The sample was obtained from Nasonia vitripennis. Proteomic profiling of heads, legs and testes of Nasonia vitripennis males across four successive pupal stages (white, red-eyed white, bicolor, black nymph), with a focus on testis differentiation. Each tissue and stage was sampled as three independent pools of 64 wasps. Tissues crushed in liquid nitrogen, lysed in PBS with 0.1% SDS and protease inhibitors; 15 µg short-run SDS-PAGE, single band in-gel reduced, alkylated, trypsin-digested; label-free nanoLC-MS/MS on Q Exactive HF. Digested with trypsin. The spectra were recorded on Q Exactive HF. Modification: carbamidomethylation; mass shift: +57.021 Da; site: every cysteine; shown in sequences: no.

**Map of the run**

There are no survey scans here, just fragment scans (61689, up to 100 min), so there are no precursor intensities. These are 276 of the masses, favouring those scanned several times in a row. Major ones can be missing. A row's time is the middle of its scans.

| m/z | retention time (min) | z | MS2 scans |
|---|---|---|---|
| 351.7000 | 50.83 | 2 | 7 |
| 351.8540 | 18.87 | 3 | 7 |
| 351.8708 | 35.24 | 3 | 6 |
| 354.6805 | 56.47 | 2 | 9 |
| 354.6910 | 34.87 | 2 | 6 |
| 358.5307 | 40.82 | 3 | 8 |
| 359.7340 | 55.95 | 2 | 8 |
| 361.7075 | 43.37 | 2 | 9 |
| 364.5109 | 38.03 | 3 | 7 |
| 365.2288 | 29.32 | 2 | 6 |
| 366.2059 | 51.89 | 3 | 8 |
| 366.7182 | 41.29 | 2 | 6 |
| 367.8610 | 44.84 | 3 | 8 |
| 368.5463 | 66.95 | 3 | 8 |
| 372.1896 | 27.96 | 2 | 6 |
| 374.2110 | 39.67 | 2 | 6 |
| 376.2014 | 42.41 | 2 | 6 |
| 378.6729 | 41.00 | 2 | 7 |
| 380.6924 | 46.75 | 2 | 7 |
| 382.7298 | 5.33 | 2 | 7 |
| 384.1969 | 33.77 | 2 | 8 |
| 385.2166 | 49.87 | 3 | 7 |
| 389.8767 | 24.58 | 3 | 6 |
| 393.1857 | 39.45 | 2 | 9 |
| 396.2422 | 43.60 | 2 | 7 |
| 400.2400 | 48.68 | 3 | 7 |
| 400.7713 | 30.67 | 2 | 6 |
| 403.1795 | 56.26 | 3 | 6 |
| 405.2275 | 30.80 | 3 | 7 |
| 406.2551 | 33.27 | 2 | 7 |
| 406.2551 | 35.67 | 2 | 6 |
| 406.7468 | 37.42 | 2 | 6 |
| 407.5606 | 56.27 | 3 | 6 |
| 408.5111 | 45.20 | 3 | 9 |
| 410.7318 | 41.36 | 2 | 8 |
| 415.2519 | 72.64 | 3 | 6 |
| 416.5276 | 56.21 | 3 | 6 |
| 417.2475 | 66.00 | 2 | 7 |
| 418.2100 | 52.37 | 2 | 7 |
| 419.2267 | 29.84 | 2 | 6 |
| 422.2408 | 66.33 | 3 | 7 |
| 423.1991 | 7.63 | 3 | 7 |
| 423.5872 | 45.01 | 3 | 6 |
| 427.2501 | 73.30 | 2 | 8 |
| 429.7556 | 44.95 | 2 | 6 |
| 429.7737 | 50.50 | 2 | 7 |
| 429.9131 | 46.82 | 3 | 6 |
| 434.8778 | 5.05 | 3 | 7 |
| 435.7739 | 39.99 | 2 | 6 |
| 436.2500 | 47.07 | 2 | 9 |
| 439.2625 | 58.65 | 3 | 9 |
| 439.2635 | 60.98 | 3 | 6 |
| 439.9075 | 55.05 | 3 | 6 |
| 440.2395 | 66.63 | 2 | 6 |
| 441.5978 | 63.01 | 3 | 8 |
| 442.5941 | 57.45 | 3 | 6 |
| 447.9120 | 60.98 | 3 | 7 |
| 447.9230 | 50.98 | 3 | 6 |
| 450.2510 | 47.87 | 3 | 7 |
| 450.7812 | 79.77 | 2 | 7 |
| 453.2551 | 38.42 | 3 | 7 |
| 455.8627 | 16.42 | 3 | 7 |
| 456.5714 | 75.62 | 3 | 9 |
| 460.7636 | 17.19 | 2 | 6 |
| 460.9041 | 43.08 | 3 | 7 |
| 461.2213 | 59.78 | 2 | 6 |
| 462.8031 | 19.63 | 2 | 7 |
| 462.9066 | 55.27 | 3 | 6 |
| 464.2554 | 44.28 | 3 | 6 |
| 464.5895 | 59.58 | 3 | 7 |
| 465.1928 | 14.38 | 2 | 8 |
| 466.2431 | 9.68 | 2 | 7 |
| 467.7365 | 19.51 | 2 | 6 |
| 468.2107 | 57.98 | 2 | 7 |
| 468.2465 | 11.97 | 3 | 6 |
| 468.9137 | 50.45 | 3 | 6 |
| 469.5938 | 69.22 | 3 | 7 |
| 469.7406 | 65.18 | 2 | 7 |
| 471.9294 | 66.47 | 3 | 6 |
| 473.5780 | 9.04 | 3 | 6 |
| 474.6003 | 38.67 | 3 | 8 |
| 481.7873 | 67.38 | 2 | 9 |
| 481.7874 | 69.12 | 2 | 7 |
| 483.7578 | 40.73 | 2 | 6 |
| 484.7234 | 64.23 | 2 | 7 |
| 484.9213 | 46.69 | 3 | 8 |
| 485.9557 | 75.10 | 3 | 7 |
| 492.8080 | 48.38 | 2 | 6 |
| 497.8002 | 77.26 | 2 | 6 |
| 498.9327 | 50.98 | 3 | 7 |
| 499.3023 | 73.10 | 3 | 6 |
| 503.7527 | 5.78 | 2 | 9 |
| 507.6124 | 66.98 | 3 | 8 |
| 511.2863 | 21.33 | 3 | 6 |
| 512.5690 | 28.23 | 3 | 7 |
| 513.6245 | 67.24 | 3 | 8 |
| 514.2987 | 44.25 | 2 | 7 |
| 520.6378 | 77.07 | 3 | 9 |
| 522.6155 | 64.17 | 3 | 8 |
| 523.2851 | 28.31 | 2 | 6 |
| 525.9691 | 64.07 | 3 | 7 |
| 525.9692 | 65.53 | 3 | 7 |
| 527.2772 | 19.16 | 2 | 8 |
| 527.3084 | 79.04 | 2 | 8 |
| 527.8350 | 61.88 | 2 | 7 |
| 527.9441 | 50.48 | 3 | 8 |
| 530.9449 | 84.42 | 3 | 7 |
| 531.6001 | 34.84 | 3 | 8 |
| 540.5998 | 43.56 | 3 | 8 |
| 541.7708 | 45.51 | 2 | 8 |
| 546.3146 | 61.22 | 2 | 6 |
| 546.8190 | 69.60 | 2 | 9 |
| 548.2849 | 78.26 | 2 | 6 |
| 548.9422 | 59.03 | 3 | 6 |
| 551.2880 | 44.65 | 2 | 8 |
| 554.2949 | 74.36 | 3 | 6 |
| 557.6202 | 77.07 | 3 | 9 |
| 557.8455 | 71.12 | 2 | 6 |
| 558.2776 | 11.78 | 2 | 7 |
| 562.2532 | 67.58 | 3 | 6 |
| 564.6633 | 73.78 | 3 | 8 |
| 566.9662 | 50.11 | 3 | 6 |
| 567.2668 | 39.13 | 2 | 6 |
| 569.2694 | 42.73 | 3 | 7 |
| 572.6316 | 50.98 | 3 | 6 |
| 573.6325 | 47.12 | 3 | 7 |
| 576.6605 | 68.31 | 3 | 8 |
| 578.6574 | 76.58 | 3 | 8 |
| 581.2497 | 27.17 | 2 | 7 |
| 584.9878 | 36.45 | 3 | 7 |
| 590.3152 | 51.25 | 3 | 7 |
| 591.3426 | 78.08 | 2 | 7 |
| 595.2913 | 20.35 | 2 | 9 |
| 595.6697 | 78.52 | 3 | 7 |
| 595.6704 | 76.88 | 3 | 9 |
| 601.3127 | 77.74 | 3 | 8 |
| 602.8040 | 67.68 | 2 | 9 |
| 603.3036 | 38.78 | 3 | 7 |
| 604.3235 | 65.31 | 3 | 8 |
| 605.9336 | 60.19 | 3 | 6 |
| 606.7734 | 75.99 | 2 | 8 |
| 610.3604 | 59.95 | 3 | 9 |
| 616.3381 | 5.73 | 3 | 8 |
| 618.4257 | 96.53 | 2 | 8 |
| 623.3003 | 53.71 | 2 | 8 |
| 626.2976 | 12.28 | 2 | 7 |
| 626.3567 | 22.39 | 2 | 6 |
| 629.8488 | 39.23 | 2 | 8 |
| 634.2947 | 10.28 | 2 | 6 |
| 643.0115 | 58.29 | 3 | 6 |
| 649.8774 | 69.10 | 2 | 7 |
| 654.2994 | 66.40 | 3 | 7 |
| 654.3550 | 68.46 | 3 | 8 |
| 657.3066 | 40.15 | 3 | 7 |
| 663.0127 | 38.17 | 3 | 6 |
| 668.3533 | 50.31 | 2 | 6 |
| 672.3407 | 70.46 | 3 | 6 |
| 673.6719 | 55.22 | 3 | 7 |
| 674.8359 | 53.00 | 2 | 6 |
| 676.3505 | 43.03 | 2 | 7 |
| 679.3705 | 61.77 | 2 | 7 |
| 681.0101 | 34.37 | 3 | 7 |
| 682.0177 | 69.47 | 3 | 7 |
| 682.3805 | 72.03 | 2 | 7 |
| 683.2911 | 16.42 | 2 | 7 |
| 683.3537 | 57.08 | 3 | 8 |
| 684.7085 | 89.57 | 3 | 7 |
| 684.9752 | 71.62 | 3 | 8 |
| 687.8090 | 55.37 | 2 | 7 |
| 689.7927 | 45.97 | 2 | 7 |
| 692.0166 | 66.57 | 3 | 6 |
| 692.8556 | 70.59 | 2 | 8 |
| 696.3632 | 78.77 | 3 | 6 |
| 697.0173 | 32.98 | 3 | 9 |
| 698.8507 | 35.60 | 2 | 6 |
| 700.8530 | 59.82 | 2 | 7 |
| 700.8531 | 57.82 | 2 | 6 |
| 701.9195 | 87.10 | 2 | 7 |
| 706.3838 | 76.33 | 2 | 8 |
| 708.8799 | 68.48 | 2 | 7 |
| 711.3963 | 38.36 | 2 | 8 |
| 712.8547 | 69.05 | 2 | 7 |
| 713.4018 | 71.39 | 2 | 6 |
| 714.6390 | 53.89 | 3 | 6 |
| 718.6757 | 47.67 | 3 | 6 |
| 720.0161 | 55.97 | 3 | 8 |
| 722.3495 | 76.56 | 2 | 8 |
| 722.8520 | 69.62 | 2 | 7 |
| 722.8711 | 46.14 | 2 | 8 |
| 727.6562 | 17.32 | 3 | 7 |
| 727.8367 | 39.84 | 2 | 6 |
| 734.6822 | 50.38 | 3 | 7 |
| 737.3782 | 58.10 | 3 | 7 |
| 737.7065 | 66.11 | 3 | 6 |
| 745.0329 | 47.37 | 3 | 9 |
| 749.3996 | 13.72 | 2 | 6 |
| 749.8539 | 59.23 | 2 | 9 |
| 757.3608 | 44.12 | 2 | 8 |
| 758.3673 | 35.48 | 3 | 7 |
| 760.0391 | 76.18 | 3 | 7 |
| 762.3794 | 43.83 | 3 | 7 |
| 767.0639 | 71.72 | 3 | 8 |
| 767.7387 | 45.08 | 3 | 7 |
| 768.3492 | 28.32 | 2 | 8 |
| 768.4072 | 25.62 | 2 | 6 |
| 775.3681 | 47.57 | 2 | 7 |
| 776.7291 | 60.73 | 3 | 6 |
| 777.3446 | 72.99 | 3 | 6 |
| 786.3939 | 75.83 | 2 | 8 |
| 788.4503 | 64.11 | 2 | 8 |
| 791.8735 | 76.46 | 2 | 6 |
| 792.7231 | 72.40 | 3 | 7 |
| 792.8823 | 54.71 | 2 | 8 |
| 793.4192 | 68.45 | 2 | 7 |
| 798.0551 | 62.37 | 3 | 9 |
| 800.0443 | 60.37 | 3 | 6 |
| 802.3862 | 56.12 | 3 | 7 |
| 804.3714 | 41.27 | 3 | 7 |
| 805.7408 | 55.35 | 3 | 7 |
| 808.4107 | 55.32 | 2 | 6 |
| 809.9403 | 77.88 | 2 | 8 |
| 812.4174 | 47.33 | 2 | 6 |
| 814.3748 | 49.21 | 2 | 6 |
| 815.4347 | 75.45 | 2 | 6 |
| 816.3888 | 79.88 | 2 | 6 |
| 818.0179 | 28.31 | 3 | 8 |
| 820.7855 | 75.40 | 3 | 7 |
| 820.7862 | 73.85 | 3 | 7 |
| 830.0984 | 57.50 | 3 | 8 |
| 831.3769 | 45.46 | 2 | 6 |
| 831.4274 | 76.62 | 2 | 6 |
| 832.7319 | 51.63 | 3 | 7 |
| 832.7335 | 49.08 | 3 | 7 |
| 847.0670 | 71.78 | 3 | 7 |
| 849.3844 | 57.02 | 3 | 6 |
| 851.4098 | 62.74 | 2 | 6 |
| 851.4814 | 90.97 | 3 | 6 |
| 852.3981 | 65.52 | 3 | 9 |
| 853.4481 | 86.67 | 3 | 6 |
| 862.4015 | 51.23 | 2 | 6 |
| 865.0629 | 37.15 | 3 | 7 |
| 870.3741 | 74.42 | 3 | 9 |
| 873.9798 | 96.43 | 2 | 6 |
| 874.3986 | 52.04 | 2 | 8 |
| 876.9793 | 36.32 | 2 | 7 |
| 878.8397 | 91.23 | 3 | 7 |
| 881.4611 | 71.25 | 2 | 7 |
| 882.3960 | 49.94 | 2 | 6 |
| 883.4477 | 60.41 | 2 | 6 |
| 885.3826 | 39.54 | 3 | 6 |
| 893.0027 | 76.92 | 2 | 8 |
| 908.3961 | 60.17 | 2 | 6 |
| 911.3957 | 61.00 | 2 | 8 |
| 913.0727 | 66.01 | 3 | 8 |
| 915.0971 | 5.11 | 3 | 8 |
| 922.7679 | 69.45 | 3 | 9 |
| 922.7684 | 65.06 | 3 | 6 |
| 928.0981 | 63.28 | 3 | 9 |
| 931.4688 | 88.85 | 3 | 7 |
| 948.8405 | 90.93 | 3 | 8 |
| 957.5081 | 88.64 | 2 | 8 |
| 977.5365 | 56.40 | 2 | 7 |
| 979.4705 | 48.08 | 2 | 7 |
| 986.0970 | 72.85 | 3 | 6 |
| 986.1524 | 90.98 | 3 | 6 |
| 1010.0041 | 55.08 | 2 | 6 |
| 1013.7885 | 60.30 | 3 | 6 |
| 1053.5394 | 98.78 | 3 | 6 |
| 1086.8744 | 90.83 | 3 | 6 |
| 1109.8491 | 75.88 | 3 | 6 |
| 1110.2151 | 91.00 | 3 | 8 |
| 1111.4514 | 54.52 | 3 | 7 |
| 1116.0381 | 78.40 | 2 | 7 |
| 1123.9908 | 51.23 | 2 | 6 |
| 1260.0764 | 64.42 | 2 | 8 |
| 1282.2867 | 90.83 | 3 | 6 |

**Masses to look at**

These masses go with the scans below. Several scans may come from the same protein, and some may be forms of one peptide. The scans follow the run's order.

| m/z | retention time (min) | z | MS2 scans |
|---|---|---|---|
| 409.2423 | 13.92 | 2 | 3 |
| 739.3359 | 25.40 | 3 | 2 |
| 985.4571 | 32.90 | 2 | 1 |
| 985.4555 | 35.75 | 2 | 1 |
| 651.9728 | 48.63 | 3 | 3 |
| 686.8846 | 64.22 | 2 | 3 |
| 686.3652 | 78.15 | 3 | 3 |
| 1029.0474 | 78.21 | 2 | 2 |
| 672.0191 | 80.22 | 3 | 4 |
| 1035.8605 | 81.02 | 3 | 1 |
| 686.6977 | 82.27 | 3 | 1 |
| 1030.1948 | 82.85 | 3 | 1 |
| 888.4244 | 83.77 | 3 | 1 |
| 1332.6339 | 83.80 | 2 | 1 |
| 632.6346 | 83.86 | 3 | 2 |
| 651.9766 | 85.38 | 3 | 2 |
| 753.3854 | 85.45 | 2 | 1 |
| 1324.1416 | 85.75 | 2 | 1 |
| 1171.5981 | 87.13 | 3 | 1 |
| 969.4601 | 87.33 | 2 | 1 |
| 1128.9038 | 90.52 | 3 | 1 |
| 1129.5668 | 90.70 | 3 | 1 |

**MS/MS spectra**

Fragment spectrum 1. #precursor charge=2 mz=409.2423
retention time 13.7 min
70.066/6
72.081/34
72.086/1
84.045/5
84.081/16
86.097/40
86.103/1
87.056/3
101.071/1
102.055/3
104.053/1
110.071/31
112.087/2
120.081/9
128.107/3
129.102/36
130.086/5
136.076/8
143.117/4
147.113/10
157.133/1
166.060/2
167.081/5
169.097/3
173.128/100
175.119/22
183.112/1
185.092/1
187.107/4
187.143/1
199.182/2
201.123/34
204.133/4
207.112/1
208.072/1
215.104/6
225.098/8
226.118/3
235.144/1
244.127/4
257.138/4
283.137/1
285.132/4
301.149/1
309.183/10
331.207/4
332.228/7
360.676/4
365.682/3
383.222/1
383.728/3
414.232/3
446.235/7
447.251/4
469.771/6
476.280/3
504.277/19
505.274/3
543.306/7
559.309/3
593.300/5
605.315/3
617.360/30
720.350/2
Ions assigned: y_1 +K = 147.113, y_2 +G = 204.133, y_3 +K = 332.228, y_4 +D = 447.251, y_5 +G = 504.277, y_6 +L = 617.360, y_6^2+ = 309.183, b_2 +SI = 201.123, y_1-H2O = 129.102, y_1-NH3 = 130.086, y_2-NH3 = 187.107, y_5-NH3^2+ = 244.127, b_2-H2O = 183.112, a_2 = 173.128, int GDK = 301.149, int LGDK = 414.232, immonium K-NH3 = 84.081, immonium L/I = 86.097
Proposed sequence: SILGDKGK
Match confidence: confident, 99%

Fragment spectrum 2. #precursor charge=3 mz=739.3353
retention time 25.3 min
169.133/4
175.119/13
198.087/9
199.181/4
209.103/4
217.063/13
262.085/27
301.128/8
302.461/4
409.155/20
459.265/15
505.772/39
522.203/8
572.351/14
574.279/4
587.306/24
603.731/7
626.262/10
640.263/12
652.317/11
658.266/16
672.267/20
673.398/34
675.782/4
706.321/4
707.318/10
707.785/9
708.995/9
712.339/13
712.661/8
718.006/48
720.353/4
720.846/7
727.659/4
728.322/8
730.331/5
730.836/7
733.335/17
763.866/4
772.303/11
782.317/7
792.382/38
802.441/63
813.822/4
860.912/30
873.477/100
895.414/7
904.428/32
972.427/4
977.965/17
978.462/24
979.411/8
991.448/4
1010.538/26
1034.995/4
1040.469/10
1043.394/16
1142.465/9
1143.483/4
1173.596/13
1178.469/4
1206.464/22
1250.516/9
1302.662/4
Ions assigned: y_1 +R = 175.119, y_4 +ANV = 459.265, y_5 +I = 572.351, y_6 +T = 673.398, y_7 +E = 802.441, y_8 +A = 873.477, y_9 +H = 1010.538, y_9^2+ = 505.772, y_10 +Y = 1173.596, y_10^2+ = 587.306, y_12^2+ +HE = 720.353, y_13^2+ +S = 763.866, y_14^2+ +G = 792.382, y_15^2+ +H = 860.912, y_16^2+ +S = 904.428, y_17^2+ +F = 977.965, y_18^2+ +N = 1034.995, b_2 +M(+15.99)N = 262.085, b_3 +F = 409.155, b_9 = 1043.394, b_9^2+ = 522.203, b_10 +Y = 1206.464, b_10^2+ = 603.731, b_11^2+ +H = 672.267, b_12^2+ +A = 707.785, b_13^2+ +E = 772.303, y_16-H2O^2+ = 895.414, b_2-CH4SO = 198.087, b_10-CH4SO = 1142.465, b_14-H2O^2+ = 813.822, a_10 = 1178.469, prec-CH4SO^3+ = 718.006, prec-H2O^3+ = 733.335, int HA = 209.103, int YH = 301.128, y_17^2+ isotope = 978.462
Proposed sequence: M(+15.99)NFSHGSHEYHAETIANVR
Match confidence: confident, 99%

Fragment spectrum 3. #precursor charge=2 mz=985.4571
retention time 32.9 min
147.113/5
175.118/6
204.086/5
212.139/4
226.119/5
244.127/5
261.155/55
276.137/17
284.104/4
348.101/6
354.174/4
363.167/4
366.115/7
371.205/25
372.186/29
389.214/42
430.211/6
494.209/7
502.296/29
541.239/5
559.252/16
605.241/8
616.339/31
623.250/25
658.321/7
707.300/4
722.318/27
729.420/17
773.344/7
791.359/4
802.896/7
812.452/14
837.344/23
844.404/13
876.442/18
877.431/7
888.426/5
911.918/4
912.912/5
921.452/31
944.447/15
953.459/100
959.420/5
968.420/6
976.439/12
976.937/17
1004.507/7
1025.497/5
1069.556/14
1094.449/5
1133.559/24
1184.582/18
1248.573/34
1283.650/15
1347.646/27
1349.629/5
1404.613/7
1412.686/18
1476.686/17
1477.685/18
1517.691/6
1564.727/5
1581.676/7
Ions assigned: y_1 +K = 147.113, y_2 +N = 261.155, y_3 +Q = 389.214, y_4 +I = 502.296, y_5 +N = 616.339, y_6 +L = 729.420, y_8 +QM(+15.99) = 1004.507, y_9 +E = 1133.559, y_10 +D = 1248.573, y_11 +V = 1347.646, y_12 +E = 1476.686, y_13^2+ +K = 802.896, b_3 +M(+15.99)SM = 366.115, b_4 +K = 494.209, b_5 +E = 623.250, b_6 +V = 722.318, b_7 +D = 837.344, b_9 +EQ = 1094.449, b_13 = 1581.676, b_13^2+ = 791.359, y_2-NH3 = 244.127, y_3-H2O = 371.205, y_3-NH3 = 372.186, y_9-CH4SO = 1069.556, y_10-CH4SO = 1184.582, y_11-CH4SO = 1283.650, b_3-H2O = 348.101, b_4-CH4SO = 430.211, b_5-CH4SO = 559.252, b_5-H2O = 605.241, b_6-CH4SO = 658.321, b_7-CH4SO = 773.344, b_12-CH4SO = 1404.613, b_13-CH4SO = 1517.691, prec-H2O^2+ = 976.439, prec-NH3^2+ = 976.937, y_12 isotope = 1477.685
Proposed sequence: M(+15.99)SMKEVDEQM(+15.99)LNIQNK
Match confidence: possible, 55%
Other candidates: MSM(+15.99)KEVDEQM(+15.99)LNIQNK - possible, 45%

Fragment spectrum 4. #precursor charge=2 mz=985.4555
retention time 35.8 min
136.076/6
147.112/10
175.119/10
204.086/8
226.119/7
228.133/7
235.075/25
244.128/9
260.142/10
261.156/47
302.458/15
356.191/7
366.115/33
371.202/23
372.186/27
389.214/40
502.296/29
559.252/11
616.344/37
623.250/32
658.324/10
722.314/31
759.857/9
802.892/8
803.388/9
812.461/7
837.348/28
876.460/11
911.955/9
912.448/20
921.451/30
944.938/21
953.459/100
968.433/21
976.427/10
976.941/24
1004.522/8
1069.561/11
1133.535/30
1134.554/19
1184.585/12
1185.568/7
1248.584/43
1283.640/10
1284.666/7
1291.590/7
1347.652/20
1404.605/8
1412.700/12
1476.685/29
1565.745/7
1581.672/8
Ions assigned: y_1 +K = 147.112, y_2 +N = 261.156, y_3 +Q = 389.214, y_4 +I = 502.296, y_5 +N = 616.344, y_7 +M(+15.99)L = 876.460, y_8 +Q = 1004.522, y_10 +DE = 1248.584, y_11 +V = 1347.652, y_12 +E = 1476.685, y_13^2+ +K = 802.892, b_2 +M(+15.99)S = 235.075, b_3 +M = 366.115, b_5 +KE = 623.250, b_6 +V = 722.314, b_7 +D = 837.348, b_13 = 1581.672, y_2-NH3 = 244.128, y_3-H2O = 371.202, y_3-NH3 = 372.186, y_7-CH4SO = 812.461, y_9-CH4SO = 1069.561, y_10-CH4SO = 1184.585, y_12-CH4SO = 1412.700, b_5-CH4SO = 559.252, b_6-CH4SO = 658.324, b_12-CH4SO = 1404.605, prec-CH4SO^2+ = 953.459, prec-NH3^2+ = 976.941, int LN = 228.133, int MK = 260.142, int NIQ = 356.191, y_13^2+ isotope = 803.388
Proposed sequence: M(+15.99)SMKEVDEQM(+15.99)LNIQNK
Match confidence: probable, 95%

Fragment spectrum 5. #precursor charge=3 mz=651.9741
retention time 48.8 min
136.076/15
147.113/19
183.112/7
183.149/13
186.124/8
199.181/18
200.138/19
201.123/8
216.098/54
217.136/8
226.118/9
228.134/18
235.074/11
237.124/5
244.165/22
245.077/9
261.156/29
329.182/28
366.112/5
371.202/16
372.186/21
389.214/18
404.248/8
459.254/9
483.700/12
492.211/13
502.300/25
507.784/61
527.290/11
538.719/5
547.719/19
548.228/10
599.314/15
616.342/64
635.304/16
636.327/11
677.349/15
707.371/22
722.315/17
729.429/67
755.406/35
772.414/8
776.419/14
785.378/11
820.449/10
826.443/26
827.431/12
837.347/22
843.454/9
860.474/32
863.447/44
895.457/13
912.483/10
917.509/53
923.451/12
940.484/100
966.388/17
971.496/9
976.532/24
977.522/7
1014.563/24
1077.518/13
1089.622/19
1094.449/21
Compared with scan 4, this peptide measures about 16.00 Da lighter. The peaks in common include that scan's b_3, b_6, b_7, y_1, y_2, y_3, y_4 and y_5. Moved by the same mass: scan 4's y_7 to 860.474.
Ions assigned: y_1 +K = 147.113, y_2 +N = 261.156, y_3 +Q = 389.214, y_4 +I = 502.300, y_5 +N = 616.342, y_6 +L = 729.429, y_7 +M = 860.474, b_2 +M(+15.99)S = 235.074, b_3 +M = 366.112, b_6 +KEV = 722.315, b_7 +D = 837.347, b_8 +E = 966.388, b_8^2+ = 483.700, b_9 +Q = 1094.449, b_9^2+ = 547.719, y_3-H2O = 371.202, y_3-NH3 = 372.186, y_5-NH3 = 599.314, y_8-NH3 = 971.496, b_9-H2O^2+ = 538.719
Proposed sequence: M(+15.99)SMKEVDEQMLNIQNK
Match confidence: probable, 90%
Other candidates: MSM(+15.99)KEVDEQMLNIQNK - unlikely, 10%
Probably mixed in: LRQEIDANPPLAGAYTPK [z=3] - y_2 = 244.165, b_4 = 527.290, y_7 = 707.371, b_6 = 755.406, b_7 = 826.443, y_9 = 917.509, b_8 = 940.484, y_10 = 1014.563

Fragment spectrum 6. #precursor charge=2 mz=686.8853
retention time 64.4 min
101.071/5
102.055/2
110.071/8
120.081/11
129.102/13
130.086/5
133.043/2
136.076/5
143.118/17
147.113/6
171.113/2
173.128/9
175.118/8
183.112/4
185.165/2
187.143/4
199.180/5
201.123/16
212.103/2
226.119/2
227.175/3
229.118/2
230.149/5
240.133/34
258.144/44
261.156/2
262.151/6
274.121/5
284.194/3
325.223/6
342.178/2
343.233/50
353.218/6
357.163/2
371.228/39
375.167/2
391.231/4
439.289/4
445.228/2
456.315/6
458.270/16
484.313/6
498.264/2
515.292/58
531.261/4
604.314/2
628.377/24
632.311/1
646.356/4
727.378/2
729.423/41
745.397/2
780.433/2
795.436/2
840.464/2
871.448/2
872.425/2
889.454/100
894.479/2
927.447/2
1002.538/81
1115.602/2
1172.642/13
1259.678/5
Ions assigned: y_1 +R = 175.118, y_2 +S = 262.151, y_4 +PV = 458.270, y_5 +G = 515.292, y_6 +I = 628.377, y_7 +T = 729.423, y_8 +C = 889.454, y_8^2+ = 445.228, y_9 +I = 1002.538, y_11 +GI = 1172.642, y_12 +S = 1259.678, b_2 +LS = 201.123, b_3 +G = 258.144, b_4 +I = 371.228, b_5 +I = 484.313, y_5-NH3 = 498.264, y_8-H2O = 871.448, y_8-NH3 = 872.425, b_2-H2O = 183.112, b_3-H2O = 240.133, b_4-H2O = 353.218, b_7-H2O = 727.378, b_8-H2O = 840.464, a_2 = 173.128, a_3 = 230.149, a_4 = 343.233, a_5 = 456.315, int GI-CO = 143.118, int GI = 171.113, int II-CO = 199.180, int II = 227.175, int IC = 274.121, int GII = 284.194, int ICT = 375.167, immonium C(cam) = 133.043
Proposed sequence: LSGIICTIGPVSR
Match confidence: confident, 99%

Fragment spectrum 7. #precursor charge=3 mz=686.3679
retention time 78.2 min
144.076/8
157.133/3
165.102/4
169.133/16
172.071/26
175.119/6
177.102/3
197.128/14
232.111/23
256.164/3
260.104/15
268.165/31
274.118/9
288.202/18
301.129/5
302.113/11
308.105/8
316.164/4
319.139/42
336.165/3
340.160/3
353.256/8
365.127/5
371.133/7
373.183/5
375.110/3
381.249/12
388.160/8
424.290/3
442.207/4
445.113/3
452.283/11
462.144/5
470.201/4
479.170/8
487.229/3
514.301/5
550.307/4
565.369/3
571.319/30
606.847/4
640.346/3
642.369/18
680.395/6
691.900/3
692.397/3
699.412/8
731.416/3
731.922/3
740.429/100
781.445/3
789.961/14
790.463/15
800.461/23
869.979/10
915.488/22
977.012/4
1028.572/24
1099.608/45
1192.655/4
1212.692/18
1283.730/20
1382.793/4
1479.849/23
Ions assigned: y_1 +R = 175.119, y_2 +I = 288.202, y_4 +PE = 514.301, y_5 +G = 571.319, y_6 +K = 699.412, y_7 +T = 800.461, y_8 +D = 915.488, y_9 +L = 1028.572, y_10 +A = 1099.608, y_10^2+ = 550.307, y_11 +I = 1212.692, y_11^2+ = 606.847, y_12 +A = 1283.730, y_12^2+ = 642.369, y_13 +V = 1382.793, y_13^2+ = 691.900, y_14 +P = 1479.849, y_14^2+ = 740.429, y_15^2+ +V = 789.961, y_16^2+ +C = 869.979, b_2 +NG = 172.071, b_3 +F = 319.139, b_4 +C = 479.170, y_14-NH3^2+ = 731.922, y_15-NH3^2+ = 781.445, b_3-H2O = 301.129, b_3-NH3 = 302.113, b_4-NH3 = 462.144, a_2 = 144.076, int VP-CO = 169.133, int VP = 197.128, int CV-CO = 232.111, int AIA = 256.164, int CV = 260.104, int PVA = 268.165, int FC = 308.105, int GFC = 365.127, int PVAI = 381.249, int PVAIA = 452.283, int PVAIAL = 565.369, y_13^2+ isotope = 692.397, y_15^2+ isotope = 790.463
Proposed sequence: NGFCVPVAIALDTKGPEIR
Match confidence: confident, 99%

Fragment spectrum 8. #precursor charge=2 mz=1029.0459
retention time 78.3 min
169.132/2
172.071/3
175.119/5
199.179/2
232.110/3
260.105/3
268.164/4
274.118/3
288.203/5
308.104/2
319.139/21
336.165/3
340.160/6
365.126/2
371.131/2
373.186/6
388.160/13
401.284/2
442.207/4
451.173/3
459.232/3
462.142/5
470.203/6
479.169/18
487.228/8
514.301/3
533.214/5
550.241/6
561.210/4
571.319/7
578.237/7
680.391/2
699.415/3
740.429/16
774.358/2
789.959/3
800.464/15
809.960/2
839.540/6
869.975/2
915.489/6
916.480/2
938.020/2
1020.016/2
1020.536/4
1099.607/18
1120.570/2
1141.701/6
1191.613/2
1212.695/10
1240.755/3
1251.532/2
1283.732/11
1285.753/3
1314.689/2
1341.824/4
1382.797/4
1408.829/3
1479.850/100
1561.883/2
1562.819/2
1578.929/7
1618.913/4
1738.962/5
Same neutral mass as scan 7, at another charge and at about the same time. Recurring here: scan 7's y_10, y_11, y_12, y_13, y_14, y_14^2+, y_15^2+ and y_16^2+.
Ions assigned: y_1 +R = 175.119, y_2 +I = 288.203, y_4 +PE = 514.301, y_5 +G = 571.319, y_6 +K = 699.415, y_7 +T = 800.464, y_8 +D = 915.489, y_10 +AL = 1099.607, y_11 +I = 1212.695, y_12 +A = 1283.732, y_13 +V = 1382.797, y_14 +P = 1479.850, y_14^2+ = 740.429, y_15 +V = 1578.929, y_15^2+ = 789.959, y_16 +C = 1738.962, y_16^2+ = 869.975, b_2 +NG = 172.071, b_3 +F = 319.139, b_4 +C = 479.169, b_5 +V = 578.237, b_7 +PV = 774.358, y_15-NH3 = 1561.883, b_4-NH3 = 462.142, b_5-NH3 = 561.210, a_4 = 451.173, a_5 = 550.241, prec-NH3^2+ = 1020.536, int CV-CO = 232.110, int CV = 260.105, int PVA = 268.164, int FC = 308.104, int GFC = 365.126
Proposed sequence: NGFCVPVAIALDTKGPEIR
Match confidence: confident, 99%

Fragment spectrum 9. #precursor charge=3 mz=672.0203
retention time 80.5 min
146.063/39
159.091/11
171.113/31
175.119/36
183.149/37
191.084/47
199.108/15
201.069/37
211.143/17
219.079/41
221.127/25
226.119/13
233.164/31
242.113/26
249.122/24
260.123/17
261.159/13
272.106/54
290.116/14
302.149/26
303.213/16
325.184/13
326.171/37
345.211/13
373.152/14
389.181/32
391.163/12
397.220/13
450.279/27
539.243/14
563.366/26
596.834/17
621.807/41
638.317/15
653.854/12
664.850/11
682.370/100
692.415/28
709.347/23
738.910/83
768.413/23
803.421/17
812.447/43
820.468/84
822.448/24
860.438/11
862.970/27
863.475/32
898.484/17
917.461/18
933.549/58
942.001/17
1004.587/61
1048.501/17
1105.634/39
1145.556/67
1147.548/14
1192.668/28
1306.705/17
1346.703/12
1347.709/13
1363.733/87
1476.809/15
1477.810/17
Ions assigned: y_1 +R = 175.119, y_2 +K = 303.213, y_3 +F = 450.279, y_4 +L = 563.366, y_5 +E = 692.415, y_6 +Q = 820.468, y_7 +I = 933.549, y_8 +A = 1004.587, y_9 +T = 1105.634, y_10 +S = 1192.668, y_10^2+ = 596.834, y_11 +N = 1306.705, y_11^2+ = 653.854, y_12 +G = 1363.733, y_12^2+ = 682.370, y_13 +I = 1476.809, y_13^2+ = 738.910, y_14^2+ +F = 812.447, y_15^2+ +T = 862.970, y_16^2+ +A = 898.484, y_17^2+ +S = 942.001, b_2 +MS = 219.079, b_3 +A = 290.116, b_4 +T = 391.163, y_12-NH3 = 1346.703, b_2-H2O = 201.069, b_3-H2O = 272.106, b_4-H2O = 373.152, a_2 = 191.084, int IG = 171.113, int TF-CO = 221.127, int FI-CO = 233.164, int SAT-H2O = 242.113, int TF = 249.122, int SAT = 260.123, int FI = 261.159, y_15^2+ isotope = 863.475, y_12-NH3 isotope = 1347.709, y_13 isotope = 1477.810
Proposed sequence: MSATFIGNSTAIQELFKR
Match confidence: confident, 99%

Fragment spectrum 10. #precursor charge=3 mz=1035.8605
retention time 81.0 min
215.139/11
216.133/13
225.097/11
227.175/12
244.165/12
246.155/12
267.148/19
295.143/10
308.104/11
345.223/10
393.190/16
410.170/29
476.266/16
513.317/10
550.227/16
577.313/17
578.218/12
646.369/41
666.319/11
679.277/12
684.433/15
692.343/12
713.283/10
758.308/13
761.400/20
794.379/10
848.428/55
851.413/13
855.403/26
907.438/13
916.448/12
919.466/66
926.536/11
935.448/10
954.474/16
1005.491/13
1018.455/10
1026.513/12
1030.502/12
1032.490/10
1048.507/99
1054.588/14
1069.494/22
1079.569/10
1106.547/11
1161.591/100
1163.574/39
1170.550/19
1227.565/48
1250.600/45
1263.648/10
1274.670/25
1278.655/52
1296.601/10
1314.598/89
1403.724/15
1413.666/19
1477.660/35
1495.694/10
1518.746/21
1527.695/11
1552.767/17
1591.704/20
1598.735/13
Ions assigned: y_2 +AR = 246.155, y_3 +V = 345.223, y_4 +M = 476.266, y_6 +GI = 646.369, y_7 +D = 761.400, y_8 +S = 848.428, y_9 +A = 919.466, y_10 +E = 1048.507, y_11 +I = 1161.591, y_12 +I = 1274.670, y_13 +E = 1403.724, y_14 +D = 1518.746, b_2 +II = 227.175, b_6 = 684.433, b_8 +NQ = 926.536, b_9 +Q = 1054.588, y_10-H2O = 1030.502, b_16-NH3^2+ = 907.438, b_21-H2O^2+ = 1163.574, int SK = 216.133
Proposed sequence: IISKIENQQGM(+15.99)TNLDEIIEASDGIMVAR as its M+1 isotope
Match confidence: probable, 90%
Other candidates: IISKIENQQGM(+15.99)TN(+0.98)LDEIIEASDGIMVAR - unlikely, 10%

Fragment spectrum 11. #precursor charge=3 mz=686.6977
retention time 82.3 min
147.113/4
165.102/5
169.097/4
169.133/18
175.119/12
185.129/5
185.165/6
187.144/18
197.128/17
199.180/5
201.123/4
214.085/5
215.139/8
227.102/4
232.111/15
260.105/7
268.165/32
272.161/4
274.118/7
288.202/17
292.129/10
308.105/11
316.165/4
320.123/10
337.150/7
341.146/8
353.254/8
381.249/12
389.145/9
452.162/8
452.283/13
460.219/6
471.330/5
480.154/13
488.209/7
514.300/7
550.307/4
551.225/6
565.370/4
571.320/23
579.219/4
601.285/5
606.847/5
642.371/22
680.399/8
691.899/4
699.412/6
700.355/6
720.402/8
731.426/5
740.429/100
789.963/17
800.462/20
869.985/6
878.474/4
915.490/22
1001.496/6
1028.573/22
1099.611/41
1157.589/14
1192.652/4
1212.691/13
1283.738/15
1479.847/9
Against scan 7, the neutral mass is about 0.99 Da heavier. Shared peaks include that scan's y_11^2+, y_12, y_12^2+, y_13^2+, y_14, y_14^2+, y_15^2+ and y_16^2+. Shifted by that mass: scan 7's b_3 to 320.123, b_4 to 480.154.
Ions assigned: y_1 +R = 175.119, y_2 +I = 288.202, y_4 +PE = 514.300, y_5 +G = 571.320, y_6 +K = 699.412, y_7 +T = 800.462, y_8 +D = 915.490, y_9 +L = 1028.573, y_10 +A = 1099.611, y_10^2+ = 550.307, y_11 +I = 1212.691, y_11^2+ = 606.847, y_12 +A = 1283.738, y_12^2+ = 642.371, y_13^2+ +V = 691.899, y_14 +P = 1479.847, y_14^2+ = 740.429, y_15^2+ +V = 789.963, y_16^2+ +C = 869.985, b_3 +N(+0.98)GF = 320.123, b_4 +C = 480.154, b_5 +V = 579.219, y_14-H2O^2+ = 731.426, a_3 = 292.129, a_4 = 452.162, a_5 = 551.225, int VP-CO = 169.133, int AI = 185.129, int VP = 197.128, int PE = 227.102, int CV-CO = 232.111, int CV = 260.105, int PVA = 268.165, int FC = 308.105, int PVAI = 381.249, int PVAIA = 452.283, int PVAIAL = 565.370
Proposed sequence: N(+0.98)GFCVPVAIALDTKGPEIR
Match confidence: probable, 95%

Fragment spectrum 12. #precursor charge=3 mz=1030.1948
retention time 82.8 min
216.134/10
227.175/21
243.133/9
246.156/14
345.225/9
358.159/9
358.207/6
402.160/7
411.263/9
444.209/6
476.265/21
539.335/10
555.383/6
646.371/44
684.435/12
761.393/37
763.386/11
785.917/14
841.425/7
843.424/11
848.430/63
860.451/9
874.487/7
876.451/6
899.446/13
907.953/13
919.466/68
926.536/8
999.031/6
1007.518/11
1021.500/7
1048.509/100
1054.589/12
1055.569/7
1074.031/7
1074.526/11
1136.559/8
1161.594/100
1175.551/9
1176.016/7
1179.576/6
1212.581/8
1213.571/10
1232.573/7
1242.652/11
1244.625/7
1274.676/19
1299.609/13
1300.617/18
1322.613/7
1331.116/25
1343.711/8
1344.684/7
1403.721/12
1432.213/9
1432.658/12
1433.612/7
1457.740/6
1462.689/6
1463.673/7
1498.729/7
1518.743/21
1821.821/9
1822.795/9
Ions assigned: y_2 +AR = 246.156, y_3 +V = 345.225, y_4 +M = 476.265, y_6 +GI = 646.371, y_7 +D = 761.393, y_8 +S = 848.430, y_9 +A = 919.466, y_10 +E = 1048.509, y_11 +I = 1161.594, y_12 +I = 1274.676, y_13 +E = 1403.721, y_14 +D = 1518.743, b_2 +II = 227.175, b_5 +SKI = 555.383, b_6 +E = 684.435, b_8 +NQ = 926.536, b_9 +Q = 1054.589, b_11 +GM = 1242.652, b_13 +TN = 1457.740, b_14^2+ +L = 785.917, b_15^2+ +D = 843.424, b_16^2+ +E = 907.953, b_16-NH3^2+ = 899.446, int SK = 216.134, int IE = 243.133, int LDE = 358.159, int TNLD = 444.209
Proposed sequence: IISKIENQQGMTNLDEIIEASDGIMVAR
Match confidence: confident, 99%

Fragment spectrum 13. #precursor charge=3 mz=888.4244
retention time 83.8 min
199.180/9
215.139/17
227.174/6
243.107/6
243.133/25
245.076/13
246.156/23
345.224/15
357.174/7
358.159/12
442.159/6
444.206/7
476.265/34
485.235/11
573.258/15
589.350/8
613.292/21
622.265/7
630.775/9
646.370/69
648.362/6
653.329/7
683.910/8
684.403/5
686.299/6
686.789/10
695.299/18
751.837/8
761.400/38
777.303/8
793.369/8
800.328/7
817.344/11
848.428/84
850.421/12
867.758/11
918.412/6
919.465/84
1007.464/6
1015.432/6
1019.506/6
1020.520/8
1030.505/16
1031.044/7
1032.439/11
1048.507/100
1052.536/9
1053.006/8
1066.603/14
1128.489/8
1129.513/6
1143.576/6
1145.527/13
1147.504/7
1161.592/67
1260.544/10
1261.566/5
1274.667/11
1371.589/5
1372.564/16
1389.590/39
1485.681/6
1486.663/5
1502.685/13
Compared with scan 12, the neutral mass is about 425.31 Da lighter. Recurring here: scan 12's y_4, y_6, y_7, y_8, y_9, y_10, y_11 and y_12. Moved by the same mass: scan 12's b_11 to 817.344 (b_7 here), b_13 to 1032.439 (b_9 here).
Ions assigned: y_2 +AR = 246.156, y_3 +V = 345.224, y_4 +M = 476.265, y_5 +I = 589.350, y_6 +G = 646.370, y_7 +D = 761.400, y_8 +S = 848.428, y_9 +A = 919.465, y_10 +E = 1048.507, y_11 +I = 1161.592, y_12 +I = 1274.667, b_2 +IE = 243.133, b_3 +N = 357.174, b_4 +Q = 485.235, b_5 +Q = 613.292, b_7 +GM(+15.99) = 817.344, b_9 +TN = 1032.439, b_10 +L = 1145.527, b_11 +D = 1260.544, b_12 +E = 1389.590, b_13 +I = 1502.685, y_10-H2O = 1030.505, y_11-H2O = 1143.576, b_7-NH3 = 800.328, b_10-NH3 = 1128.489, b_12-H2O = 1371.589, b_12-NH3 = 1372.564, a_2 = 215.139, int II-CO = 199.180, int II = 227.174, int NQ = 243.107, int DE = 245.076, int LDE = 358.159, int TNLD = 444.206
Proposed sequence: IENQQGM(+15.99)TNLDEIIEASDGIMVAR
Match confidence: confident, 99%

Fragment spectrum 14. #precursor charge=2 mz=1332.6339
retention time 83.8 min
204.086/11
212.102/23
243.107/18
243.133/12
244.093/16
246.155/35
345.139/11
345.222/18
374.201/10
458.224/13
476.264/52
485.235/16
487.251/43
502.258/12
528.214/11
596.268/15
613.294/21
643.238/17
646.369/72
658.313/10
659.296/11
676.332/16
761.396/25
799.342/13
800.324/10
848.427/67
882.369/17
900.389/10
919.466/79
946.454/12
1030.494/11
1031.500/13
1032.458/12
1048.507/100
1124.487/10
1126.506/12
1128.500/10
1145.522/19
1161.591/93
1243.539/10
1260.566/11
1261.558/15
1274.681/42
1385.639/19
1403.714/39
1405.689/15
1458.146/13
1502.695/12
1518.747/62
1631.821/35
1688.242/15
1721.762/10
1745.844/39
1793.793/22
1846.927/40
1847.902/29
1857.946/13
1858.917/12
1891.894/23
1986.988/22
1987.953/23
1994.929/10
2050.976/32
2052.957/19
Ions assigned: y_2 +AR = 246.155, y_3 +V = 345.222, y_4 +M = 476.264, y_6 +GI = 646.369, y_7 +D = 761.396, y_8 +S = 848.427, y_9 +A = 919.466, y_10 +E = 1048.507, y_11 +I = 1161.591, y_12 +I = 1274.681, y_13 +E = 1403.714, y_14 +D = 1518.747, y_15 +L = 1631.821, y_17 +TN = 1846.927, y_19 +GM(+15.99) = 2050.976, b_2 +IE = 243.133, b_4 +NQ = 485.235, b_5 +Q = 613.294, b_10 = 1145.522, y_10-H2O = 1030.494, y_19-CH4SO = 1986.988, b_5-NH3 = 596.268, b_7-H2O = 799.342, b_7-NH3 = 800.324, b_8-H2O = 900.389, b_10-NH3 = 1128.500, int NQ = 243.107, int EN = 244.093, y_10-H2O isotope = 1031.500
Proposed sequence: IENQQGM(+15.99)TNLDEIIEASDGIMVAR as its M+1 isotope
Match confidence: confident, 99%

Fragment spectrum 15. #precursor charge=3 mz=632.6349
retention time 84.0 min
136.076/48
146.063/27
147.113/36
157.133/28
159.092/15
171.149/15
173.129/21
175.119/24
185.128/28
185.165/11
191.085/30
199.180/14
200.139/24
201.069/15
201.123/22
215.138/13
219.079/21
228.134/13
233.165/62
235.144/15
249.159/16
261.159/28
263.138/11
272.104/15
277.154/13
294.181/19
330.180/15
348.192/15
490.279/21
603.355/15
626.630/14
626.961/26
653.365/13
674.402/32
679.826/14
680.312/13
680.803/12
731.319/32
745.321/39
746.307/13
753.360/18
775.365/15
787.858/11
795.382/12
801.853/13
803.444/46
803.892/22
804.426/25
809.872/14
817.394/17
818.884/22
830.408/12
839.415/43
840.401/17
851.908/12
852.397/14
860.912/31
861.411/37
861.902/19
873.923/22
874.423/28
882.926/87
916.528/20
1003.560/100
Ions assigned: y_1 +K = 147.113, y_2 +F = 294.181, y_13^2+ = 753.360, y_14^2+ +T = 803.892, y_15^2+ +A = 839.415, y_16^2+ +S = 882.926, b_2 +MS = 219.079, y_2-NH3 = 277.154, y_14-NH3^2+ = 795.382, y_15-H2O^2+ = 830.408, y_16-H2O^2+ = 873.923, b_2-H2O = 201.069, b_3-H2O = 272.104, a_2 = 191.085, prec-H2O^3+ = 626.630, prec-NH3^3+ = 626.961, y_16-H2O^2+ isotope = 874.423
Proposed sequence: MSATFIGNSTAIQELFK with a calcium ion in place of two protons (+37.947 Da) (unlocalised)
Match confidence: possible, 40%
Other candidates: anything else - possible, 60%

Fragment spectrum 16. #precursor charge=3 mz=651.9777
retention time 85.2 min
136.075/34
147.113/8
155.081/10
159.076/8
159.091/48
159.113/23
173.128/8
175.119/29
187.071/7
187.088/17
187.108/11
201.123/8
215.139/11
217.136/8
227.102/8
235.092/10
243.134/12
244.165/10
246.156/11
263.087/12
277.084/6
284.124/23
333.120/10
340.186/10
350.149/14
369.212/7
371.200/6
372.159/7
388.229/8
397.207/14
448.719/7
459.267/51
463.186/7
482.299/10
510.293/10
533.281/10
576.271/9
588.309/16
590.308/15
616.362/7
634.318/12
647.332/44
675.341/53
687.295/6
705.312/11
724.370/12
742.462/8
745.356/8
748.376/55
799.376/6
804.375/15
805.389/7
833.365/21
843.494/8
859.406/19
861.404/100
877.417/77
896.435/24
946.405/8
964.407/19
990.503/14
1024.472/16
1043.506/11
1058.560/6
Ions assigned: y_1 +R = 175.119, y_2 +A = 246.156, y_4 +NV = 459.267, y_5 +M = 590.308, y_6 +G = 647.332, y_7 +T = 748.376, y_8 +E = 877.417, y_9 +I = 990.503, b_2 +SV = 187.108, b_4 +EM(+15.99) = 463.186, b_5 +L = 576.271, b_6 +E = 705.312, b_7 +Q = 833.365, b_8 +M = 964.407, y_8-H2O = 859.406, b_6-H2O = 687.295, b_8-H2O = 946.405, a_2 = 159.113
Proposed sequence: SVEM(+15.99)LEQMIETGMNVAR
Match confidence: probable, 90%

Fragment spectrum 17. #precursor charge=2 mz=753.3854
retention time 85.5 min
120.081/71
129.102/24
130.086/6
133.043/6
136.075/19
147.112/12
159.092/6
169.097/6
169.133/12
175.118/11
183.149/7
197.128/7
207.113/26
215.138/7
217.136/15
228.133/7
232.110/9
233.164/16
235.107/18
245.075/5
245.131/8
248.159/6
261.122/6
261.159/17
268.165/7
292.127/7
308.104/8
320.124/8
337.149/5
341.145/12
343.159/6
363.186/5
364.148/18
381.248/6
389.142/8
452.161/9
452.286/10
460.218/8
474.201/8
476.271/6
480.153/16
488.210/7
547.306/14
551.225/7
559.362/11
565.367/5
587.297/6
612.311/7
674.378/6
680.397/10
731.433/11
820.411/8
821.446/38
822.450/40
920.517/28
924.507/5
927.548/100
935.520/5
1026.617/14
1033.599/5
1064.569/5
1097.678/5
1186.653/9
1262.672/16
Compared with scan 11, the neutral mass is about 552.32 Da lighter. The peaks in common include that scan's b_3 and b_4. Moved by the same mass: scan 11's y_10 to 547.306 (y_5 here), y_12 to 731.433 (y_7 here), y_14 to 927.548 (y_9 here).
Ions assigned: y_1 +K = 147.112, y_2 +T = 248.159, y_3 +D = 363.186, y_4 +L = 476.271, y_5 +A = 547.306, y_7 +AI = 731.433, y_9 +PV = 927.548, y_10 +V = 1026.617, y_11 +C = 1186.653, b_3 +N(+0.98)GF = 320.124, b_4 +C = 480.153, y_1-H2O = 129.102, y_1-NH3 = 130.086, a_3 = 292.127, a_4 = 452.161, int PVA = 268.165, int PVAI = 381.248, int PVAIA = 452.286, int PVAIAL = 565.367, immonium F = 120.081, immonium C(cam) = 133.043
Proposed sequence: N(+0.98)GFCVPVAIALDTK
Match confidence: confident, 98%

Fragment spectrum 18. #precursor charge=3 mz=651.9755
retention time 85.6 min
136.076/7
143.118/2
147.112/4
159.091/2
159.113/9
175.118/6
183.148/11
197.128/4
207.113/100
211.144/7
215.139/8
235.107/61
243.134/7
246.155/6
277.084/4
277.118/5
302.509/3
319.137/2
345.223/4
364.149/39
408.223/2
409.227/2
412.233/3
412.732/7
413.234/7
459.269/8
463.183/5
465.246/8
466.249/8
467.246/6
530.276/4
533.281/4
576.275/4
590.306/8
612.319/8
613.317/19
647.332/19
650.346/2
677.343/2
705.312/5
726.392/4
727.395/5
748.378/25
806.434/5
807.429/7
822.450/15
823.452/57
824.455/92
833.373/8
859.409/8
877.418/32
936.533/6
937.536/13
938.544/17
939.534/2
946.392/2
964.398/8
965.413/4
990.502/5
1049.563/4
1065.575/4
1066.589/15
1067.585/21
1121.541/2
The same precursor as scan 16 and at about the same time. The peaks in common include that scan's y_1, y_2, y_4, y_5, y_6, y_7, y_8 and y_9.
Ions assigned: y_1 +R = 175.118, y_2 +A = 246.155, y_3 +V = 345.223, y_4 +N = 459.269, y_5 +M = 590.306, y_6 +G = 647.332, y_7 +T = 748.378, y_8 +E = 877.418, y_9 +I = 990.502, y_10 +M = 1121.541, b_4 = 463.183, b_5 +L = 576.275, b_6 +E = 705.312, b_7 +Q = 833.373, b_8 +M = 964.398, y_8-H2O = 859.409, b_8-H2O = 946.392, a_2 = 159.113
Proposed sequence: SVEM(+15.99)LEQMIETGMNVAR
Match confidence: confident, 99%

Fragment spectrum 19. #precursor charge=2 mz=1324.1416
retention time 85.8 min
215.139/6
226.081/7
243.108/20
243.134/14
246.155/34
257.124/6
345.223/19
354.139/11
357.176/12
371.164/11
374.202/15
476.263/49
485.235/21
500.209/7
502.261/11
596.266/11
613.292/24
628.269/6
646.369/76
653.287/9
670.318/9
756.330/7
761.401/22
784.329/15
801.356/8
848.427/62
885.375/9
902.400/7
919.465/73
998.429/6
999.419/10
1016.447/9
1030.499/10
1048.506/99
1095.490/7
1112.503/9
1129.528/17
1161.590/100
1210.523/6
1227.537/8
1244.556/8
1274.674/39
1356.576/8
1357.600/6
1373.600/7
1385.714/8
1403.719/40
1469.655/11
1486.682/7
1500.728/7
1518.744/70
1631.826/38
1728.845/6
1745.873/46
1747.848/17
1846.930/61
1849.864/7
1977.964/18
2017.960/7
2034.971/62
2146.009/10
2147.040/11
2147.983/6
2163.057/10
Relative to scan 13, the neutral mass is about 15.98 Da lighter. Recurring here: scan 13's y_4, y_6, y_7, y_8, y_9, y_10, y_11 and y_12. Moved by the same mass: that scan's b_7 to 801.356, b_9 to 1016.447, b_10 to 1129.528, b_11 to 1244.556, b_12 to 1373.600.
Ions assigned: y_2 +AR = 246.155, y_3 +V = 345.223, y_4 +M = 476.263, y_6 +GI = 646.369, y_7 +D = 761.401, y_8 +S = 848.427, y_9 +A = 919.465, y_10 +E = 1048.506, y_11 +I = 1161.590, y_12 +I = 1274.674, y_13 +E = 1403.719, y_14 +D = 1518.744, y_15 +L = 1631.826, y_16 +N = 1745.873, y_17 +T = 1846.930, y_18 +M = 1977.964, y_19 +G = 2034.971, y_20 +Q = 2163.057, b_2 +IE = 243.134, b_3 +N = 357.176, b_4 +Q = 485.235, b_5 +Q = 613.292, b_6 +G = 670.318, b_7 +M = 801.356, b_8 +T = 902.400, b_9 +N = 1016.447, b_10 +L = 1129.528, b_11 +D = 1244.556, b_12 +E = 1373.600, b_13 +I = 1486.682, y_10-H2O = 1030.499, y_13-H2O = 1385.714, y_14-H2O = 1500.728, y_19-NH3 = 2017.960, y_20-NH3 = 2146.009, b_5-NH3 = 596.266, b_6-NH3 = 653.287, b_7-NH3 = 784.329, b_8-NH3 = 885.375, b_9-H2O = 998.429, b_9-NH3 = 999.419, b_10-NH3 = 1112.503, b_11-NH3 = 1227.537, b_12-NH3 = 1356.576, b_13-NH3 = 1469.655, a_2 = 215.139, int NQ = 243.108, int QQ = 257.124, int NQQ = 371.164, int ENQQ = 500.209
Proposed sequence: IENQQGMTNLDEIIEASDGIMVAR
Match confidence: confident, 99%

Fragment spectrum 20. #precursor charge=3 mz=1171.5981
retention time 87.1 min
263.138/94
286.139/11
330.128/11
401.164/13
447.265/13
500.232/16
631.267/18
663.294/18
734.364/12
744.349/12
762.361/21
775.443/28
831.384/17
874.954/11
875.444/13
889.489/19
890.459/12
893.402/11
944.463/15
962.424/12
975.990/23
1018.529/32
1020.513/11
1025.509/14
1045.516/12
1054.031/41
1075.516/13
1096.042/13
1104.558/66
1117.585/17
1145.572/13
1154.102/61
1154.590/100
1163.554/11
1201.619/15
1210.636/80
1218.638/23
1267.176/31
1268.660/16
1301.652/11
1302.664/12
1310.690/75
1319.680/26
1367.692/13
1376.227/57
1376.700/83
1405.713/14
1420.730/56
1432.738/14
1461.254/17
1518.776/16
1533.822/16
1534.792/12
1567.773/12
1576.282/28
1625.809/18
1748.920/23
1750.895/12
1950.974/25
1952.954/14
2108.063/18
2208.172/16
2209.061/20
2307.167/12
Ions assigned: y_4 = 447.265, y_8 = 775.443, y_9 +N = 889.489, y_10 +E = 1018.529, y_11 +V = 1117.585, y_12 +T = 1218.638, y_13 +T = 1319.680, y_14 +T = 1420.730, y_15 +I = 1533.822, y_17 +NT = 1748.920, y_17^2+ = 874.954, y_19 +SD = 1950.974, y_19^2+ = 975.990, y_20^2+ +V = 1025.509, y_21^2+ +G = 1054.031, y_22^2+ +T = 1104.558, y_23 +V = 2307.167, y_23^2+ = 1154.102, y_24^2+ +I = 1210.636, y_25^2+ +L = 1267.176, y_26^2+ +S = 1310.690, y_27^2+ +M = 1376.227, y_28^2+ +L = 1432.738, y_29^2+ +G = 1461.254, y_30^2+ +D = 1518.776, y_31^2+ +D = 1576.282, y_32^2+ +V = 1625.809, b_2 +VY = 263.138, b_7 = 762.361, b_8 +M = 893.402, y_12-NH3 = 1201.619, y_13-NH3 = 1302.664, y_21-NH3^2+ = 1045.516, y_22-NH3^2+ = 1096.042, y_23-NH3^2+ = 1145.572, y_27-NH3^2+ = 1367.692, y_31-NH3^2+ = 1567.773, b_6-H2O = 631.267, b_7-H2O = 744.349, b_9-H2O = 962.424, b_10-H2O = 1075.516, a_7 = 734.364, int DGL = 286.139, int VDD = 330.128, int DDGL = 401.164
Proposed sequence: VYVDDGLMSLIVTGVSDNTITTTVENGGTLGSRK
Match confidence: confident, 99%

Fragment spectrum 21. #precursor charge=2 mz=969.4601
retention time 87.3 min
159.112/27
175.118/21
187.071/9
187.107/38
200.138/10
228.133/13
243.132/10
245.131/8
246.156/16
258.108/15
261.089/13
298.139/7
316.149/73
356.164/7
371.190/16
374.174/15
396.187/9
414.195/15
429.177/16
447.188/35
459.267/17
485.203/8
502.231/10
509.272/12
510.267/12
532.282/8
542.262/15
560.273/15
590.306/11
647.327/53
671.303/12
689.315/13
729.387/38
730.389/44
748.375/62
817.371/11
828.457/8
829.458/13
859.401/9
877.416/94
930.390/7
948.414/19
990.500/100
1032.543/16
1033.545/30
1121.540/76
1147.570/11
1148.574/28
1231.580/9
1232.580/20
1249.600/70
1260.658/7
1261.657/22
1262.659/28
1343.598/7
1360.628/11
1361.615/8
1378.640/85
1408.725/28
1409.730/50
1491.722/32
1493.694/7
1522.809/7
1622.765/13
Relative to scan 18, the neutral mass is about 16.00 Da lighter. Recurring here: that scan's y_2, y_4, y_5, y_6, y_7, y_8, y_9 and y_10. Shifted by that mass: that scan's b_4 to 447.188, b_5 to 560.273, b_6 to 689.315, b_7 to 817.371, b_8 to 948.414.
Ions assigned: y_1 +R = 175.118, y_2 +A = 246.156, y_4 +NV = 459.267, y_5 +M = 590.306, y_6 +G = 647.327, y_7 +T = 748.375, y_8 +E = 877.416, y_9 +I = 990.500, y_10 +M = 1121.540, y_11 +Q = 1249.600, y_12 +E = 1378.640, y_13 +L = 1491.722, y_14 +M = 1622.765, b_2 +SV = 187.107, b_3 +E = 316.149, b_4 +M = 447.188, b_5 +L = 560.273, b_6 +E = 689.315, b_7 +Q = 817.371, b_8 +M = 948.414, y_8-H2O = 859.401, y_11-H2O = 1231.580, y_11-NH3 = 1232.580, y_12-H2O = 1360.628, y_12-NH3 = 1361.615, b_3-H2O = 298.139, b_4-H2O = 429.177, b_5-H2O = 542.262, b_6-H2O = 671.303, a_2 = 159.112, a_5 = 532.282, int LE = 243.132, int ML = 245.131, int EQ = 258.108, int EM = 261.089, int EML-H2O = 356.164, int LEQ = 371.190, int EML = 374.174, int MLEQ = 502.231
Proposed sequence: SVEMLEQMIETGMNVAR
Match confidence: confident, 99%

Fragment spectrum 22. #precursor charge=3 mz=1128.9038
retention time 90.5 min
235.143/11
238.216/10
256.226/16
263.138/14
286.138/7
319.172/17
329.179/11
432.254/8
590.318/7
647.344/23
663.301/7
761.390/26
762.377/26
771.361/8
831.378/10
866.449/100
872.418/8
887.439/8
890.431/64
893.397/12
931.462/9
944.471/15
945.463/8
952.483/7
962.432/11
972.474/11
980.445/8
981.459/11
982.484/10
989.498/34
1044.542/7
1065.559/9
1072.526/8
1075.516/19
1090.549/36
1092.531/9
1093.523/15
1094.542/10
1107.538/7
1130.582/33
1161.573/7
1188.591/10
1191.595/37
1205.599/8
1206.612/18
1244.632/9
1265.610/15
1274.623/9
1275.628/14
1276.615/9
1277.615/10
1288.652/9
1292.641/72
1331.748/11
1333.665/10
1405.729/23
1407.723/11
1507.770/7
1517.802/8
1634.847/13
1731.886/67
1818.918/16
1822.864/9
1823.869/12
Against scan 20, the neutral mass is about 128.08 Da lighter. Shared peaks include that scan's b_2, b_7 and b_8. Shifted by that mass: scan 20's y_9 to 761.390 (y_8 here), y_10 to 890.431 (y_9 here), y_11 to 989.498 (y_10 here), y_12 to 1090.549 (y_11 here), y_13 to 1191.595 (y_12 here).
Ions assigned: y_3 +GSR = 319.172, y_4 +L = 432.254, y_6 +GT = 590.318, y_7 +G = 647.344, y_8 +N = 761.390, y_9 +E = 890.431, y_10 +V = 989.498, y_11 +T = 1090.549, y_12 +T = 1191.595, y_13 +T = 1292.641, y_14 +I = 1405.729, y_18 = 1822.864, b_2 +VY = 263.138, b_7 = 762.377, b_8 +M = 893.397, b_9 +S = 980.445, b_10 +L = 1093.523, b_11 +I = 1206.612, y_9-H2O = 872.418, y_10-NH3 = 972.474, y_11-H2O = 1072.526, y_13-H2O = 1274.623, y_13-NH3 = 1275.628, y_19-H2O^2+ = 952.483, y_20-NH3^2+ = 981.459, b_9-H2O = 962.432, b_10-H2O = 1075.516, b_11-H2O = 1188.591, a_2 = 235.143, int DGL = 286.138, int NTI = 329.179, y_18 isotope = 1823.869
Proposed sequence: VYVDDGLMSLIVTGVSDNTITTTVENGGTLGSR
Match confidence: confident, 99%

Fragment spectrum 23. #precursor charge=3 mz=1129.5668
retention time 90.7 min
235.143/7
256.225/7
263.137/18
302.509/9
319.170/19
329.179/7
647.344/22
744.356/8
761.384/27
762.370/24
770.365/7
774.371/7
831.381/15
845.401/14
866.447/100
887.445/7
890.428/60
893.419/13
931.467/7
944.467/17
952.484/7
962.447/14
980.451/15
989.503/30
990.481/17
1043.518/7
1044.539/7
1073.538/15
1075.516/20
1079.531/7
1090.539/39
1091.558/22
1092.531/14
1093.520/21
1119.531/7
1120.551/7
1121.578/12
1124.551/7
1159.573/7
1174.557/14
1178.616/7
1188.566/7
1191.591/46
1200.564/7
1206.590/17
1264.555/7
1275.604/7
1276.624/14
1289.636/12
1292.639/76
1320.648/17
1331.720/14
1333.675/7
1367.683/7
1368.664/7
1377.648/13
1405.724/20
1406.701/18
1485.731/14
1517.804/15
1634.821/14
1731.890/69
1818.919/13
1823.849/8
Ions assigned: y_3 +GSR = 319.170, y_7 = 647.344, y_8 +N = 761.384, y_9 +E = 890.428, y_10 +V = 989.503, y_11 +T = 1090.539, y_12 +T = 1191.591, y_13 +T = 1292.639, y_14 +I = 1405.724, b_2 +VY = 263.137, b_7 = 762.370, b_8 +M = 893.419, b_9 +S = 980.451, b_10 +L = 1093.520, b_11 +I = 1206.590, b_13 +VT = 1406.701, y_11-NH3 = 1073.538, y_12-NH3 = 1174.557, y_13-NH3 = 1275.604, y_19-H2O^2+ = 952.484, y_32-NH3^2+ = 1634.821, b_7-H2O = 744.356, b_9-H2O = 962.447, b_10-H2O = 1075.516, a_2 = 235.143, int NTI = 329.179
Proposed sequence: VYVDDGLMSLIVTGVSDNTITTTVENGGTLGSR as its M+2 isotope
Match confidence: likely, 70%
Other candidates: VYVDDGLMSLIVTGVSDN(+0.98)TITTTVENGGTLGSR as its M+1 isotope - unlikely, 30%

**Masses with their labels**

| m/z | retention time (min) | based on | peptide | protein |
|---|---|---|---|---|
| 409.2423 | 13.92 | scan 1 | SILGDKGK | Pyruvate kinase (A0A7M7G204) |
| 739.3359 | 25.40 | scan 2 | M(+15.99)NFSHGSHEYHAETIANVR | Pyruvate kinase (A0A7M7G204) |
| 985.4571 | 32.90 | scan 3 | M(+15.99)SMKEVDEQM(+15.99)LNIQNK (site uncertain) | Tubulin beta chain (A0A7M7QCZ5) |
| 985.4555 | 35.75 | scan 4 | M(+15.99)SMKEVDEQM(+15.99)LNIQNK | Tubulin beta chain (A0A7M7QCZ5) |
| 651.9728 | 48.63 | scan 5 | M(+15.99)SMKEVDEQMLNIQNK (site uncertain) | Tubulin beta chain (A0A7M7QCZ5) |
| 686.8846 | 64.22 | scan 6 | LSGIICTIGPVSR | Pyruvate kinase (A0A7M7G204) |
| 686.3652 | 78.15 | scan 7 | NGFCVPVAIALDTKGPEIR | Pyruvate kinase (A0A7M7G204) |
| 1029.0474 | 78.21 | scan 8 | NGFCVPVAIALDTKGPEIR | Pyruvate kinase (A0A7M7G204) |
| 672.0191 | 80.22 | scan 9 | MSATFIGNSTAIQELFKR | Tubulin beta chain (A0A7M7QCZ5) |
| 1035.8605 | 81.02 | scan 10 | IISKIENQQGM(+15.99)TNLDEIIEASDGIMVAR as its M+1 isotope | Pyruvate kinase (A0A7M7G204) |
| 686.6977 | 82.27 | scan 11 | N(+0.98)GFCVPVAIALDTKGPEIR | Pyruvate kinase (A0A7M7G204) |
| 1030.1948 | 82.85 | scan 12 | IISKIENQQGMTNLDEIIEASDGIMVAR | Pyruvate kinase (A0A7M7G204) |
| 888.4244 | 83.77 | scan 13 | IENQQGM(+15.99)TNLDEIIEASDGIMVAR | Pyruvate kinase (A0A7M7G204) |
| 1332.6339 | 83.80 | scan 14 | IENQQGM(+15.99)TNLDEIIEASDGIMVAR as its M+1 isotope | Pyruvate kinase (A0A7M7G204) |
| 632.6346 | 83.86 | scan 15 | MSATFIGNSTAIQELFK, carrying a calcium ion in place of two protons (+37.947 Da) at an undetermined site (only a guess) | Tubulin beta chain (A0A7M7QCZ5), if the peptide is right |
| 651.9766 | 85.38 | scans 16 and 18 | SVEM(+15.99)LEQMIETGMNVAR | Pyruvate kinase (A0A7M7G204) |
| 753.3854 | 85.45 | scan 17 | N(+0.98)GFCVPVAIALDTK | Pyruvate kinase (A0A7M7G204) |
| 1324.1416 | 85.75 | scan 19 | IENQQGMTNLDEIIEASDGIMVAR | Pyruvate kinase (A0A7M7G204) |
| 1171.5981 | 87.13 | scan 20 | VYVDDGLMSLIVTGVSDNTITTTVENGGTLGSRK | Pyruvate kinase (A0A7M7G204) |
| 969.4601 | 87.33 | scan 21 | SVEMLEQMIETGMNVAR | Pyruvate kinase (A0A7M7G204) |
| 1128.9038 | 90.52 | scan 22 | VYVDDGLMSLIVTGVSDNTITTTVENGGTLGSR | Pyruvate kinase (A0A7M7G204) |
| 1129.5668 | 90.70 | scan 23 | VYVDDGLMSLIVTGVSDNTITTTVENGGTLGSR as its M+2 isotope (uncertain) | Pyruvate kinase (A0A7M7G204) |

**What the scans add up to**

- Scans 1, 2, 6, 7, 8, 10, 11, 12, 13, 14, 16, 17, 18, 19, 20, 21, 22 and 23: 10 peptides of Pyruvate kinase (A0A7M7G204). These scans cover residues 92-140, 150-168, 222-255, 304-311 and 315-342 of its 579 residues.
- Scans 3, 4, 5 and 9: 2 peptides of Tubulin beta chain (A0A7M7QCZ5). These scans cover residues 321-336 and 363-380 of its 447 residues. Scan 15 may belong here too.